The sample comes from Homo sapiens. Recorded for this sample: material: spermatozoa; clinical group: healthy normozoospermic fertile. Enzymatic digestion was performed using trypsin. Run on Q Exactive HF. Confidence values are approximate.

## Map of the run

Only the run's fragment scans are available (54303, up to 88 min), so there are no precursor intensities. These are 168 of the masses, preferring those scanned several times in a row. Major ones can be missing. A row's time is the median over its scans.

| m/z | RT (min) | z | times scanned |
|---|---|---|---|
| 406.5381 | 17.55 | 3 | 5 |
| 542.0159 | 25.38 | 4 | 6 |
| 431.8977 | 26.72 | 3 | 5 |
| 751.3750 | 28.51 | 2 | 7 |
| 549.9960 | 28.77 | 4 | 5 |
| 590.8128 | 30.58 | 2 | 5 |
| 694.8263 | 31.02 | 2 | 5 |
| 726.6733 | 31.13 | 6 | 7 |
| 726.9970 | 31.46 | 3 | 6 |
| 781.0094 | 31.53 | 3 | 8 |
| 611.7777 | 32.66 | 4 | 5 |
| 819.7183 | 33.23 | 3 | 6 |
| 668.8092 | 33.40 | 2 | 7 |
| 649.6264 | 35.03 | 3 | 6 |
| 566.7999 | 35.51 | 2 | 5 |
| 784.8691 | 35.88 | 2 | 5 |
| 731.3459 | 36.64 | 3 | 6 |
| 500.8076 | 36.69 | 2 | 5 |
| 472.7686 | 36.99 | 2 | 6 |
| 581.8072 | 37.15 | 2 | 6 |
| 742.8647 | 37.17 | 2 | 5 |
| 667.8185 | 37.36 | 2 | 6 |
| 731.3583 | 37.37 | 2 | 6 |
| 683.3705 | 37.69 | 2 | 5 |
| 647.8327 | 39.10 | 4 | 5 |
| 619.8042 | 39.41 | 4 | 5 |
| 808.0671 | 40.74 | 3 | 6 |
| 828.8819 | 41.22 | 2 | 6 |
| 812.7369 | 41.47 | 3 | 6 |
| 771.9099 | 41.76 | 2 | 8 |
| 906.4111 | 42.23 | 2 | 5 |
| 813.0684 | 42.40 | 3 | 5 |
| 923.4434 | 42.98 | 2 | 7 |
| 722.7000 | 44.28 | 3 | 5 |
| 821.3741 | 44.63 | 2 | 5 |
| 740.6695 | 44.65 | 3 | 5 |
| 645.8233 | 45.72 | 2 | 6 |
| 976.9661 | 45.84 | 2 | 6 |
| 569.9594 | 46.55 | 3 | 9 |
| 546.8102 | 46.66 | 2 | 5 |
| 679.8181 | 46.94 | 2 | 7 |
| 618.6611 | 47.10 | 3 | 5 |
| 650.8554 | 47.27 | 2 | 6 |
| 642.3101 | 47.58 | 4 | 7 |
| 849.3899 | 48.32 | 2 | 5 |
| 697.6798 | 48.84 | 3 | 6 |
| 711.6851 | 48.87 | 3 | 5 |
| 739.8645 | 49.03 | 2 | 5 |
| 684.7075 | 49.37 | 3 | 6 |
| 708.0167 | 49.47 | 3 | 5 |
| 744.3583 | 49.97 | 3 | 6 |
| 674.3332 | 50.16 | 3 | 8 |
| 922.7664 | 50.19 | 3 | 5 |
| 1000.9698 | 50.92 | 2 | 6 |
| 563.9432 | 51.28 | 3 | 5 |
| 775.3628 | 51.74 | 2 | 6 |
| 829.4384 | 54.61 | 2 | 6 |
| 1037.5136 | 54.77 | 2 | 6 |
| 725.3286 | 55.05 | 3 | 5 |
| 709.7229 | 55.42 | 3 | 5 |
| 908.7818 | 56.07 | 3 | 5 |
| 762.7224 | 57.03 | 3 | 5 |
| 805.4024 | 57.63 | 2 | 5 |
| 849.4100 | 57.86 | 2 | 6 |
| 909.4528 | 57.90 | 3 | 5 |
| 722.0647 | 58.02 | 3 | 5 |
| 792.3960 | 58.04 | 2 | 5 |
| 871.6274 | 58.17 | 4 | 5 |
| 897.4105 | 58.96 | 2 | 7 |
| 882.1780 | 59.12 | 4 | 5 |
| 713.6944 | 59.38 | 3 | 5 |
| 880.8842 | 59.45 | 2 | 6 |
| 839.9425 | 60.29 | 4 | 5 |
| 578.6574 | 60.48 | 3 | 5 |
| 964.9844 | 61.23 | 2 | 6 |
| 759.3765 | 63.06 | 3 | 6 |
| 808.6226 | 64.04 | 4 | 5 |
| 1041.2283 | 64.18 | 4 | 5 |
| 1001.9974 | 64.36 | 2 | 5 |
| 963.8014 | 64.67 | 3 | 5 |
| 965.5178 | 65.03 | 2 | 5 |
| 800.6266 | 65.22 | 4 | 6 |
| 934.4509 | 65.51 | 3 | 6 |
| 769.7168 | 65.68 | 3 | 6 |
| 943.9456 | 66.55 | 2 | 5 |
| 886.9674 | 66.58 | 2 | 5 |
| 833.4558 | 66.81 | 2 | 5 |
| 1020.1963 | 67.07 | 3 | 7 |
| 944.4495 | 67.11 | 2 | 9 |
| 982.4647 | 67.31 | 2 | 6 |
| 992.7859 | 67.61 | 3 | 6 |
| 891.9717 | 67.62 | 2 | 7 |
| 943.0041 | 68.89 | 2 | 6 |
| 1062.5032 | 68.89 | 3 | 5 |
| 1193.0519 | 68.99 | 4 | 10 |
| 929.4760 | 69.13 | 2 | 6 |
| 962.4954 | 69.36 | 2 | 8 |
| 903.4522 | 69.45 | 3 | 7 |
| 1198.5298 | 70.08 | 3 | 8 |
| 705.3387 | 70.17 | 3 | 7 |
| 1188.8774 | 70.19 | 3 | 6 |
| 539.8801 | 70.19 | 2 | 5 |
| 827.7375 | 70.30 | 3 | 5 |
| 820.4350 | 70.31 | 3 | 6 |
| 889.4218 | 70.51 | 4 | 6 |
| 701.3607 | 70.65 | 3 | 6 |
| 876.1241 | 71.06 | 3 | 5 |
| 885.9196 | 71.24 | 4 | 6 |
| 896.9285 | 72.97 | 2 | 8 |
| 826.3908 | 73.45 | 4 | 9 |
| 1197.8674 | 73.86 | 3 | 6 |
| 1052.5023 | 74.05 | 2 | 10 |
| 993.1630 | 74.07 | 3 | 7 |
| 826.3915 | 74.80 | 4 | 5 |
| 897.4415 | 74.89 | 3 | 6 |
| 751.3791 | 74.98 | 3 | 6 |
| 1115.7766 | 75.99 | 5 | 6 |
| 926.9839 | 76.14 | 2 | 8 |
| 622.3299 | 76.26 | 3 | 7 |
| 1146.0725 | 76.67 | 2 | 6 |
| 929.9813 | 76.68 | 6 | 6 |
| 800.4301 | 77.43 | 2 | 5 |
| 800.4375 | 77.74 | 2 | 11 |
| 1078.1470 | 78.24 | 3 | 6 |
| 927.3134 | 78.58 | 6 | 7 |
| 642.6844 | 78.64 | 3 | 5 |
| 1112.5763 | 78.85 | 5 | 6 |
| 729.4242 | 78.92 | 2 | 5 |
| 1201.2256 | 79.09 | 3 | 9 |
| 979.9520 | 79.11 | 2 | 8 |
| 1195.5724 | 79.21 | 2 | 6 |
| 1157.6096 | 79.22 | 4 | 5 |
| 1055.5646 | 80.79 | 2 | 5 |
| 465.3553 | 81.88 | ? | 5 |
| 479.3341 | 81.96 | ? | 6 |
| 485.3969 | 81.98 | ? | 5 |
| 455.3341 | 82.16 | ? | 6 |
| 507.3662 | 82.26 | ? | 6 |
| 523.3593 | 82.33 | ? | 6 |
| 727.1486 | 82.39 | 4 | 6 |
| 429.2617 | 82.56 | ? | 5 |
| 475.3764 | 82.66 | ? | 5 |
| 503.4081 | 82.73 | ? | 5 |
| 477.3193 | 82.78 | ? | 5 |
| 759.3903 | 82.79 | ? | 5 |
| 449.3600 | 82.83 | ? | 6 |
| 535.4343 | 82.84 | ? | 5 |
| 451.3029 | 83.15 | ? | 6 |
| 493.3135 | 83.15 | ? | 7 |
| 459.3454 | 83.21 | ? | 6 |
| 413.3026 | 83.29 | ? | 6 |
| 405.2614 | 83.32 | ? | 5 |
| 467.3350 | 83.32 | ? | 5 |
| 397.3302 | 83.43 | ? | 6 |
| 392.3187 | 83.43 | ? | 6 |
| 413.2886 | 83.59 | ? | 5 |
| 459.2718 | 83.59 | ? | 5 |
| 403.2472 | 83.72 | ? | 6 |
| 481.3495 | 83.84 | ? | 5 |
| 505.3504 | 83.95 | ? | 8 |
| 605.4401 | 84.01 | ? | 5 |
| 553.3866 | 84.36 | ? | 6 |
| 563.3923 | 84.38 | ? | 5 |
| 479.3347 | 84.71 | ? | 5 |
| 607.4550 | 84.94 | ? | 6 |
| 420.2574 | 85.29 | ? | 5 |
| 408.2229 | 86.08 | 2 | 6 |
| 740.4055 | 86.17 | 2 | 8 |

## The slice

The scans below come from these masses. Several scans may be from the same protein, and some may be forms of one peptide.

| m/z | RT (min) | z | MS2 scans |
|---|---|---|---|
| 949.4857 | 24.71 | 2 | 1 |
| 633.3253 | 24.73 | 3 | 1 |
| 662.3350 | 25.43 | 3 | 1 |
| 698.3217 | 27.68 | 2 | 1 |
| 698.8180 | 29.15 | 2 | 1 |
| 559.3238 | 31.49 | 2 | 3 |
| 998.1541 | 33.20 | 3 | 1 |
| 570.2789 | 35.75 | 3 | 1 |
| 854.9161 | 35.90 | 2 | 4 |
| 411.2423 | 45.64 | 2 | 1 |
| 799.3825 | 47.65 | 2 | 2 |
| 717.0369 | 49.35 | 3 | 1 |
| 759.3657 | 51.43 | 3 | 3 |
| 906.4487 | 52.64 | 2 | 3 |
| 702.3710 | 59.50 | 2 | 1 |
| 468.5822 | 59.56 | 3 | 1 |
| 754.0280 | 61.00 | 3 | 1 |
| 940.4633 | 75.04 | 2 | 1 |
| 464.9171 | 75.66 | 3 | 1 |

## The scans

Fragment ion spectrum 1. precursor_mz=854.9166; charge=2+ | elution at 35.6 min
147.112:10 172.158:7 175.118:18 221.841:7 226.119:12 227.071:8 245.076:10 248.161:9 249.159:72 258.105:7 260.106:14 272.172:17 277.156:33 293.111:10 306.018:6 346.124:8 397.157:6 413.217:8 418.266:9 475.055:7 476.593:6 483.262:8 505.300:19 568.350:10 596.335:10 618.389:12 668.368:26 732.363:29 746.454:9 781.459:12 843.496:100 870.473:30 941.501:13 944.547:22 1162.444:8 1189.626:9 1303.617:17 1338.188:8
Peak assignments:
y1 147.11
y2 248.16
y4 418.27
y5 505.30
y6 618.39
y8 746.45
y9 843.50
y10 944.55
b2 277.16
a2 249.16
int. PGA 226.12
int. ED 245.08
int. DET 346.12
Possible sequences:
- LYEDDETPGALSGLTK (firm, 99%)

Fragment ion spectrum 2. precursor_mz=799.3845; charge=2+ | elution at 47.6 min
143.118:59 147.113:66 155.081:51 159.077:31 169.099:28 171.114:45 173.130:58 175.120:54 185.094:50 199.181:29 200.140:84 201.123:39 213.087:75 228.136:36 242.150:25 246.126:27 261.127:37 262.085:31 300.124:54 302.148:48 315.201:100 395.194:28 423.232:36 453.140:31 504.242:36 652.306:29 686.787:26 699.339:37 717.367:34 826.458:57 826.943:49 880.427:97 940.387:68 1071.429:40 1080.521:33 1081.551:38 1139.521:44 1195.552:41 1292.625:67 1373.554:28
Peak assignments:
y1 147.11
y3 315.20
y6 717.37
y7 880.43
y9 1080.52
y10 1195.55
y11 1292.63
b2 159.08
y2-H2O 200.14
y2-NH3 201.12
y6-H2O 699.34
Possible sequences:
- SAFPDSLYEC(cam)LPAK (firm, 99%)

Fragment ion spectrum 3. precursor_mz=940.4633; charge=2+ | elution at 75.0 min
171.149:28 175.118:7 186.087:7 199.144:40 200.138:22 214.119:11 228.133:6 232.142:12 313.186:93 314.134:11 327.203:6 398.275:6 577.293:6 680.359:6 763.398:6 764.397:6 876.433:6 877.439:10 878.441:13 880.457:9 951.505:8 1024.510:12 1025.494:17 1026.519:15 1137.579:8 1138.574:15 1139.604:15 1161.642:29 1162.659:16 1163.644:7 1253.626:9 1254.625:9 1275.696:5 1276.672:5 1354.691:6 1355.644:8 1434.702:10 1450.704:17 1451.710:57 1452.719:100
Peak assignments:
y1 175.12
y5 680.36
y7 880.46
y8 951.51
y10 1161.64
y11 1276.67
b2 186.09
Possible sequences:
- GQETSTN(deam)PIASIFAWTR (fair, 75%)

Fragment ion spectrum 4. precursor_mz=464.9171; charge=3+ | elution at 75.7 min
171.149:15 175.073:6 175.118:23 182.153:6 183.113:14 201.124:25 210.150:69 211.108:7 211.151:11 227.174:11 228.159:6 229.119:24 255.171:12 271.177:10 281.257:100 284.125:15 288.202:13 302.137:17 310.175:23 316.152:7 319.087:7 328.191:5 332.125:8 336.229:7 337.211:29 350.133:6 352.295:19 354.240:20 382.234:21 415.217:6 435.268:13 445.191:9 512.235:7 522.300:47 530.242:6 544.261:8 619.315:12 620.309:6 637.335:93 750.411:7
Peak assignments:
y1 175.12
y2 288.20
y3 435.27
y4 522.30
y5 637.34
y6 750.41
b2 229.12
b3 328.19
b4 415.22
b5 530.24
y2-NH3 271.18
y5-H2O 619.32
y5-NH3 620.31
b2-H2O 211.11
b3-H2O 310.18
b5-H2O 512.24
a2 201.12
int. LI 227.17
int. DSF-H2O 332.13
int. DSF 350.13
Possible sequences:
- EVVSDLIDSFLR (firm, 99%)

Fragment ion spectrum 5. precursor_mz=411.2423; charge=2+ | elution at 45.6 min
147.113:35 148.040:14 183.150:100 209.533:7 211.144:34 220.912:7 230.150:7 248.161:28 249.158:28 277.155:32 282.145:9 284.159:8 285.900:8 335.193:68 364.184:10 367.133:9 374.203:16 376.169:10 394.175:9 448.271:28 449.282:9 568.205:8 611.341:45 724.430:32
Peak assignments:
y1 147.11
y2 248.16
y3 335.19
y4 448.27
y5 611.34
y6 724.43
b2 211.14
b3 374.20
y2-H2O 230.15
a2 183.15
int. LY-CO 249.16
int. LY 277.16
int. YLS 364.18
Possible sequences:
- PLYLSTK (firm, 99%)

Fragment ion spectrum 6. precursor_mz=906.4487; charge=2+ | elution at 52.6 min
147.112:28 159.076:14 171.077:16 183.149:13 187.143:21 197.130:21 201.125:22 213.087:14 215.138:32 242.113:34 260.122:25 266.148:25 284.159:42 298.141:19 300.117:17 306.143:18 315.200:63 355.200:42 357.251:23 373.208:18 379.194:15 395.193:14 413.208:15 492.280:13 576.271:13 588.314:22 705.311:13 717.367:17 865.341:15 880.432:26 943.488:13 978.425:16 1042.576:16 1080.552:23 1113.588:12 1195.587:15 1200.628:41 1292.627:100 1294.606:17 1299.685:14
Relative to scan 2, the neutral mass is about 214.13 Da heavier. Recurring here: that scan's y1, y3, y6, y7 and y11. Moved by the same mass: scan 2's b2 to 373.21 (b4 here).
Peak assignments:
y1 147.11
y3 315.20
y5 588.31
y6 717.37
y7 880.43
y9 1080.55
y10 1195.59
y11 1292.63
b2 215.14
b4 373.21
y2-NH3 201.13
b2-H2O 197.13
b3-H2O 284.16
b4-H2O 355.20
a2 187.14
int. SA 159.08
int. PD 213.09
int. PDS 300.12
int. PDSL 413.21
int. PDSLY 576.27
int. PDSLYE 705.31
Possible sequences:
- LTSAFPDSLYEC(cam)LPAK (firm, 99%)

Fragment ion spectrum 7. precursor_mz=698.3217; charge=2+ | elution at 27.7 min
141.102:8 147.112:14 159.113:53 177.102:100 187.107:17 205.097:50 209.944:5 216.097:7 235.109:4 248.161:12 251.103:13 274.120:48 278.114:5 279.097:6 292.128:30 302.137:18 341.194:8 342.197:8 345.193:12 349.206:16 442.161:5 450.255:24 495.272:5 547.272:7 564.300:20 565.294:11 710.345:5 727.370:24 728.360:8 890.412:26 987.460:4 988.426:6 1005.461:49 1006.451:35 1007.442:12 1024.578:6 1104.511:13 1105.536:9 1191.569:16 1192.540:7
Peak assignments:
y1 147.11
y2 248.16
y3 349.21
y4 450.26
y5 564.30
y6 727.37
y7 890.41
y8 1005.46
y9 1104.51
y10 1191.57
b2 205.10
b3 292.13
y5-NH3 547.27
y6-NH3 710.35
y8-H2O 987.46
y8-NH3 988.43
b3-H2O 274.12
a2 177.10
int. SV-CO 159.11
int. SV 187.11
int. NT 216.10
int. FS 235.11
int. DY-CO 251.10
int. YN 278.11
int. DY 279.10
int. SVD 302.14
int. DYY 442.16
Possible sequences:
- GFSVDYYNTTTK (firm, 99%)

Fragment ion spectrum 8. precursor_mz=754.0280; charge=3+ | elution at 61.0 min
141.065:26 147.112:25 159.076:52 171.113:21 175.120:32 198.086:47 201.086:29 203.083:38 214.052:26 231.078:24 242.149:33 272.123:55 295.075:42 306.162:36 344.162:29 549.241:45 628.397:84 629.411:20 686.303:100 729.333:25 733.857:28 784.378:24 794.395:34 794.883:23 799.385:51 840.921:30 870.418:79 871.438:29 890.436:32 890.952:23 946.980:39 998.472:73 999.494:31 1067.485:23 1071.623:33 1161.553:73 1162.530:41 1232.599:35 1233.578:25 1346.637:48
Peak assignments:
y1 175.12
y2 306.16
y4 549.24
y5 686.30
y6 799.39
y7 870.42
y8 998.47
y9 1161.55
y10 1232.60
y11 1346.64
y13^2 794.40
b2 159.08
y12-NH3^2 729.33
b2-H2O 141.07
b3-H2O 198.09
int. AV 171.11
int. AE 201.09
int. LQ 242.15
int. AEA 272.12
Possible sequences:
- GTGSAEAVLQNAYQAIHNEMR (firm, 99%)

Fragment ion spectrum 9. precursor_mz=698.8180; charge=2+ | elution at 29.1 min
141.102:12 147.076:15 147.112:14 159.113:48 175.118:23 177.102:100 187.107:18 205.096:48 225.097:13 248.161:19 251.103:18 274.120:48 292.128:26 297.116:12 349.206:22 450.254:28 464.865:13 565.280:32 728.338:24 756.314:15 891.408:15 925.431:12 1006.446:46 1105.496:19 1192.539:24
Relative to scan 7, this peptide measures about 0.99 Da heavier. Shared peaks include that scan's b2, b3, y1, y2, y3 and y4. Moved by the same mass: that scan's y5 to 565.28, y7 to 891.41, y9 to 1105.50, y10 to 1192.54.
Peak assignments:
y1 147.11
y2 248.16
y3 349.21
y4 450.25
y5 565.28
y6 728.34
y7 891.41
y9 1105.50
y10 1192.54
b2 205.10
b3 292.13
b3-H2O 274.12
a2 177.10
int. SV-CO 159.11
int. SV 187.11
Possible sequences:
- GFSVDYYN(deam)TTTK (firm, 99%)

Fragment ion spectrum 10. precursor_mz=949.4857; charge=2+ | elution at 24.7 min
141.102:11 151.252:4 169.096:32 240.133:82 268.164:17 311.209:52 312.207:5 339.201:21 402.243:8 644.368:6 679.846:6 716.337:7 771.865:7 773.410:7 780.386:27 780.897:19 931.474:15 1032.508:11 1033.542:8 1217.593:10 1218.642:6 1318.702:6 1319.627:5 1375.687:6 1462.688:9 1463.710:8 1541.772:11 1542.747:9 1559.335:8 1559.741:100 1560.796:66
Peak assignments:
y3 402.24
y5 644.37
y6 773.41
y8 931.47
y9 1032.51
y11 1217.59
y13 1375.69
y14 1462.69
y15 1559.74
y15^2 780.39
b2 169.10
b3 240.13
b4 339.20
y15-H2O 1541.77
y15-NH3 1542.75
y15-NH3^2 771.87
a2 141.10
int. PAV 268.16
Possible sequences:
- APAVPSGTGQTSAELEVQR (firm, 99%)

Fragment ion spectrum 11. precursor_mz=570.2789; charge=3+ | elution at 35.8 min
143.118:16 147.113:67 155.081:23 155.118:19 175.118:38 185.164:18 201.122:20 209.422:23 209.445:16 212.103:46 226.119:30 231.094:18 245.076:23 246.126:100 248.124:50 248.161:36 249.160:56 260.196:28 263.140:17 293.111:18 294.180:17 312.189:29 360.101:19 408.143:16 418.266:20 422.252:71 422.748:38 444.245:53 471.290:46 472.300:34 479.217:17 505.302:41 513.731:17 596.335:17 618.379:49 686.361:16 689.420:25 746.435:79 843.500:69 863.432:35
The same neutral mass as scan 1, at another charge and at about the same time. Shared peaks include that scan's y1, y2, y4, y5, y6 and y9.
Peak assignments:
y1 147.11
y2 248.16
y4 418.27
y5 505.30
y6 618.38
y7 689.42
y8 746.44
y9 843.50
y9^2 422.25
y4-NH3^2 201.12
a2 249.16
int. PGA 226.12
int. YED 408.14
Possible sequences:
- LYEDDETPGALSGLTK (firm, 99%)

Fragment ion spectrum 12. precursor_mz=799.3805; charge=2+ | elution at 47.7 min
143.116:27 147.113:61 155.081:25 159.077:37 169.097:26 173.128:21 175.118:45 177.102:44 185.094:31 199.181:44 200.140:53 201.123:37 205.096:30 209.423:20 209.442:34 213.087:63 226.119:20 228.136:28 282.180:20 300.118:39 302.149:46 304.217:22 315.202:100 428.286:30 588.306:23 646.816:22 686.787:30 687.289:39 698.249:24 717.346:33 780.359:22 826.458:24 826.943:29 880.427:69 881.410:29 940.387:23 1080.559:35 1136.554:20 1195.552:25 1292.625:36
Same precursor as scan 2 and at about the same time. Recurring here: that scan's b2, y1, y3, y7, y10 and y11.
Peak assignments:
y1 147.11
y3 315.20
y4 428.29
y5 588.31
y6 717.35
y7 880.43
y9 1080.56
y10 1195.55
y11 1292.63
y11^2 646.82
b2 159.08
b8 881.41
y2-H2O 200.14
y2-NH3 201.12
int. LPA 282.18
int. PDS 300.12
Possible sequences:
- SAFPDSLYEC(cam)LPAK (firm, 99%)

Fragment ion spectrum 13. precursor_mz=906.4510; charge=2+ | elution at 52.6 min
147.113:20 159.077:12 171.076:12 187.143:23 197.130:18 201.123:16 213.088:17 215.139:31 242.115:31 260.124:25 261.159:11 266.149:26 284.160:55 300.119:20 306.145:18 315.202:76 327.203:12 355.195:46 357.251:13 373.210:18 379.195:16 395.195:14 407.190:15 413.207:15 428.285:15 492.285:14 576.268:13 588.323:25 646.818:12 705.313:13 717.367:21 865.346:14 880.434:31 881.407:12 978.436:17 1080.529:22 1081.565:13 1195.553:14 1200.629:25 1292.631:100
The same precursor as scan 6 and at about the same time. Recurring here: that scan's b4, y1, y3, y5, y6, y7, y9 and y11.
Peak assignments:
y1 147.11
y3 315.20
y4 428.29
y5 588.32
y6 717.37
y7 880.43
y9 1080.53
y10 1195.55
y11 1292.63
y11^2 646.82
b2 215.14
b4 373.21
y2-NH3 201.12
b2-H2O 197.13
b3-H2O 284.16
b4-H2O 355.20
a2 187.14
int. SA 159.08
int. PD 213.09
int. TSA-H2O 242.12
int. TSA 260.12
int. PDS 300.12
int. SAF 306.15
int. PDSL 413.21
int. PDSLY 576.27
int. PDSLYE 705.31
Possible sequences:
- LTSAFPDSLYEC(cam)LPAK (firm, 99%)

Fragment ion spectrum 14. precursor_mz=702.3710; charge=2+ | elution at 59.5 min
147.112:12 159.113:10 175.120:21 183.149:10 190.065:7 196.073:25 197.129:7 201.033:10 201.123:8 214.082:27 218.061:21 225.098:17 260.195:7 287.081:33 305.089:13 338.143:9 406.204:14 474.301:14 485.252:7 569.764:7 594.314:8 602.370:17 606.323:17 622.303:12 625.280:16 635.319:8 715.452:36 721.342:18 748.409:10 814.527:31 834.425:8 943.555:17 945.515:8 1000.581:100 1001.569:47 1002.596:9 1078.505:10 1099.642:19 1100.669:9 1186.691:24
Peak assignments:
y1 175.12
y4 474.30
y5 602.37
y6 715.45
y7 814.53
y8 943.56
y9 1000.58
y10 1099.64
y11 1186.69
b2 218.06
b3 305.09
b3-H2O 287.08
a2 190.07
Possible sequences:
- GC(cam)SVGEVLQSVLR (firm, 99%)
Probable second peptide in the scan: EHAPSIIFMDEIDSIGSSR/3 at m/z 702.01, with y4 406.20, y6 606.32, b6 635.32, y10 1078.51

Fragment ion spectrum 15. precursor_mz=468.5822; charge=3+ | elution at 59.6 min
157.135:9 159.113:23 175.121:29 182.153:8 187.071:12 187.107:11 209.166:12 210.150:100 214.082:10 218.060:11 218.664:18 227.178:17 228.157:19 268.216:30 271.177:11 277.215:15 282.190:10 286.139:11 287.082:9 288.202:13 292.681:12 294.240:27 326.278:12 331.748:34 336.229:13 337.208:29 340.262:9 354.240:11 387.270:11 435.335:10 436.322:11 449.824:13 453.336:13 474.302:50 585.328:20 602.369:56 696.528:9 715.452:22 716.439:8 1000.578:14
Same neutral mass as scan 14, in a different charge state and at about the same time. The peaks in common include scan 14's b2, y1, y4, y5, y6 and y9.
Peak assignments:
y1 175.12
y2 288.20
y3 387.27
y4 474.30
y5 602.37
y6 715.45
y9 1000.58
b2 218.06
y2-NH3 271.18
y5-NH3 585.33
y5-H2O^2 292.68
b3-H2O 287.08
int. VGE 286.14
Possible sequences:
- GC(cam)SVGEVLQSVLR (firm, 99%)

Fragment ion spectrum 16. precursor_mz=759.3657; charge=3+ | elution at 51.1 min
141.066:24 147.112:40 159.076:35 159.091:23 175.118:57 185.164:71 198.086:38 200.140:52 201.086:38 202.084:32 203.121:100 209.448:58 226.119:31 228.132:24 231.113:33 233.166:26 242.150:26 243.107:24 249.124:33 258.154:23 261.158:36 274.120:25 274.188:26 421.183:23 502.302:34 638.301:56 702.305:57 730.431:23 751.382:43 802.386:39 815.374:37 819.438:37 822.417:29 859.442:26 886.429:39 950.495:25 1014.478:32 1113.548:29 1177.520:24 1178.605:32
Compared with scan 8, the neutral mass is about 16.01 Da heavier. Shared peaks include that scan's b2 and y1. Shifted by that mass, divided by the ion's charge: that scan's y5 to 702.31, y7 to 886.43, y8 to 1014.48, y13^2 to 802.39.
Peak assignments:
y1 175.12
y5 702.31
y6 815.37
y7 886.43
y8 1014.48
y9 1177.52
y13^2 802.39
b2 159.08
y2-CH4SO 258.15
y4-H2O^2 274.12
y5-CH4SO 638.30
y6-CH4SO 751.38
y7-CH4SO 822.42
y9-CH4SO 1113.55
b2-H2O 141.07
b3-H2O 198.09
Possible sequences:
- GTGSAEAVLQNAYQAIHNEM(ox)R (good, 90%)

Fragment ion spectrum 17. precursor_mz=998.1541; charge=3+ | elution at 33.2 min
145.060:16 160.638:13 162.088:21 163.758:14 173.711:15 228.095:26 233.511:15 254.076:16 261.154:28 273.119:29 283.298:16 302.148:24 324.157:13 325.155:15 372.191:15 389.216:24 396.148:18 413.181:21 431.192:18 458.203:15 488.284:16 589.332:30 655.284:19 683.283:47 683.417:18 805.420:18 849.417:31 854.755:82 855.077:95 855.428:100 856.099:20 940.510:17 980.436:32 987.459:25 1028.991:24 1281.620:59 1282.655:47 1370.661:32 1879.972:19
Peak assignments:
y2 261.15
y3 389.22
y4 488.28
y5 589.33
y7 805.42
y12 1370.66
y17 1879.97
y17^2 940.51
y24^2 1281.62
b5 431.19
y3-NH3 372.19
b3-H2O 228.10
b5-H2O 413.18
b21-H2O^2 1028.99
int. SGQ 273.12
int. PPE 324.16
Possible sequences:
- GTSGQPPEGC(cam)AAPTVIVSNHNLTDTVQNK (good, 90%)

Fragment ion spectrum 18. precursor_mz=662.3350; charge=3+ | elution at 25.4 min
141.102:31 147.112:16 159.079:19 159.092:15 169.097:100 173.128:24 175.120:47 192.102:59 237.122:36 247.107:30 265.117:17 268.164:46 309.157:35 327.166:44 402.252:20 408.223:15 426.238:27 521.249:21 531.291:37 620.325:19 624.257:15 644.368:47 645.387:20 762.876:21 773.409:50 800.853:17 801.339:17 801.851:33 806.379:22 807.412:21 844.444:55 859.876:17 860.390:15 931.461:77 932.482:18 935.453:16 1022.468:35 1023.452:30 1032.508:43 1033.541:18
Against scan 10, this peptide measures about 87.03 Da heavier. The peaks in common include that scan's y3, y5 and y6. Shifted by that mass: scan 10's b3 to 327.17 (b4 here), b4 to 426.24 (b5 here).
Peak assignments:
y1 175.12
y3 402.25
y4 531.29
y5 644.37
y6 773.41
y7 844.44
b2 159.08
b4 327.17
b5 426.24
b4-H2O 309.16
b5-H2O 408.22
b10-H2O 807.41
b11-H2O 935.45
Possible sequences:
- SAPAVPSGTGQTSAELEVQR (good, 90%)

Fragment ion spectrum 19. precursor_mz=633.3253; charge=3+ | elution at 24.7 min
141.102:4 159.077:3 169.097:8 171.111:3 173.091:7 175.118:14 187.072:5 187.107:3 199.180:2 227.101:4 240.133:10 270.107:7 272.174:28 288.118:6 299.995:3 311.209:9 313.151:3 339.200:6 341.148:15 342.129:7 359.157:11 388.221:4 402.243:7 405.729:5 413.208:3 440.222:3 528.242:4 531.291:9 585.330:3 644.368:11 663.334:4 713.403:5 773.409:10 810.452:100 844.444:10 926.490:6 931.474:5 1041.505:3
The same neutral mass as scan 10, in a different charge state and at about the same time. The peaks in common include that scan's b2, b3, b4, y3, y5, y6 and y8.
Peak assignments:
y1 175.12
y3 402.24
y5 644.37
y6 773.41
y7 844.44
y8 931.47
b2 169.10
b3 240.13
b4 339.20
a2 141.10
int. SAE-H2O 270.11
int. SAE 288.12
Possible sequences:
- APAVPSGTGQTSAELEVQR (firm, 99%)

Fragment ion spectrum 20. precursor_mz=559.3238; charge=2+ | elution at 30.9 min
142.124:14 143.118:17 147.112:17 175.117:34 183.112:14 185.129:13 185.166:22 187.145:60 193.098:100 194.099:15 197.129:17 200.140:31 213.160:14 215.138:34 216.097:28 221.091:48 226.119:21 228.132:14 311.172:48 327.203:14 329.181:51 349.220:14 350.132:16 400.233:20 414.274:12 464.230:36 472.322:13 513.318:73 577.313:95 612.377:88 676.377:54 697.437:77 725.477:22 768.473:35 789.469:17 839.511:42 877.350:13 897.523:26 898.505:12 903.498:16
Peak assignments:
y1 175.12
y4 464.23
y5 577.31
y6 676.38
y7 789.47
y8 903.50
b2 215.14
b3 329.18
y6-CH4SO 612.38
y8-CH4SO 839.51
b2-H2O 197.13
b3-H2O 311.17
a2 187.15
int. NLV 327.20
Possible sequences:
- LTNLVIAM(ox)AR (firm, 99%)

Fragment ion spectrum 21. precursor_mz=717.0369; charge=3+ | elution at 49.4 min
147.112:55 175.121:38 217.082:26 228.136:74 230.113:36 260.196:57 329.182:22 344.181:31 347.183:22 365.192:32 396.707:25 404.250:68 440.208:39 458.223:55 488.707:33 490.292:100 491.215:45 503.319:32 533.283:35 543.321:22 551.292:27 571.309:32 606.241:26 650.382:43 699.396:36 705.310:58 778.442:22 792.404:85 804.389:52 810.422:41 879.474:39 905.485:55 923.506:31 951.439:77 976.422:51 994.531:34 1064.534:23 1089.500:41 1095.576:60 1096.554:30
Peak assignments:
y1 147.11
y4 404.25
y5 503.32
y6 650.38
y7 778.44
y9 994.53
y10 1095.58
b2 228.14
b3 365.19
b5 551.29
b8 810.42
b9 923.51
b3-H2O 347.18
b5-H2O 533.28
b8-H2O 792.40
b8-H2O^2 396.71
b9-H2O 905.49
int. TD 217.08
int. TQ 230.11
Possible sequences:
- NLHSVTGTLMTDTQFVSAVK (firm, 99%)

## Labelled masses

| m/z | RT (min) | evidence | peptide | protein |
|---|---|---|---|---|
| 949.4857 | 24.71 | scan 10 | APAVPSGTGQTSAELEVQR | SPON2 |
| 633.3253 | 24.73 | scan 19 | APAVPSGTGQTSAELEVQR | SPON2 |
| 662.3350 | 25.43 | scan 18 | SAPAVPSGTGQTSAELEVQR | SPON2 |
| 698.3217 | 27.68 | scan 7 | GFSVDYYNTTTK | AKAP3 |
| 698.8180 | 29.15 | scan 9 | GFSVDYYN(deam)TTTK | AKAP3 |
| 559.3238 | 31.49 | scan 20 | LTNLVIAM(ox)AR | AKAP3 |
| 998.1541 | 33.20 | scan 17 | GTSGQPPEGC(cam)AAPTVIVSNHNLTDTVQNK | AKAP3 |
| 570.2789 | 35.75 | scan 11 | LYEDDETPGALSGLTK | AKAP3 |
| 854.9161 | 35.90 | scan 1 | LYEDDETPGALSGLTK | AKAP3 |
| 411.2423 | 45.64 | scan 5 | PLYLSTK | IDH1 |
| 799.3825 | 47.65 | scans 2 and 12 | SAFPDSLYEC(cam)LPAK | AKAP3 |
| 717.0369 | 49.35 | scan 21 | NLHSVTGTLMTDTQFVSAVK | AKAP3 |
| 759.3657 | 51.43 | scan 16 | GTGSAEAVLQNAYQAIHNEM(ox)R | AKAP3 |
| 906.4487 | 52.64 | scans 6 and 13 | LTSAFPDSLYEC(cam)LPAK | AKAP3 |
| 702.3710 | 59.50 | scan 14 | GC(cam)SVGEVLQSVLR | AKAP3 |
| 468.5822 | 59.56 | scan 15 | GC(cam)SVGEVLQSVLR | AKAP3 |
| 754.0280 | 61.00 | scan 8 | GTGSAEAVLQNAYQAIHNEMR | AKAP3 |
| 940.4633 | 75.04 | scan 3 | GQETSTN(deam)PIASIFAWTR (uncertain) | IDH1, if the peptide is right |
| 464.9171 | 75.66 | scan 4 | EVVSDLIDSFLR | AKAP3 |

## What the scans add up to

- Scans 1, 2, 4, 6, 7, 8, 9, 11, 12, 13, 14, 15, 16, 17, 20 and 21: 10 peptides of A-kinase anchor protein 3 (AKAP3, O75969). These scans cover residues 80-91, 131-140, 328-359, 640-655, 706-771 and 814-826 of its 853 residues.
- Scans 10, 18 and 19: 2 peptides of Spondin-2 (SPON2, Q9BUD6). These scans cover residues 125-144 of its 331 residues.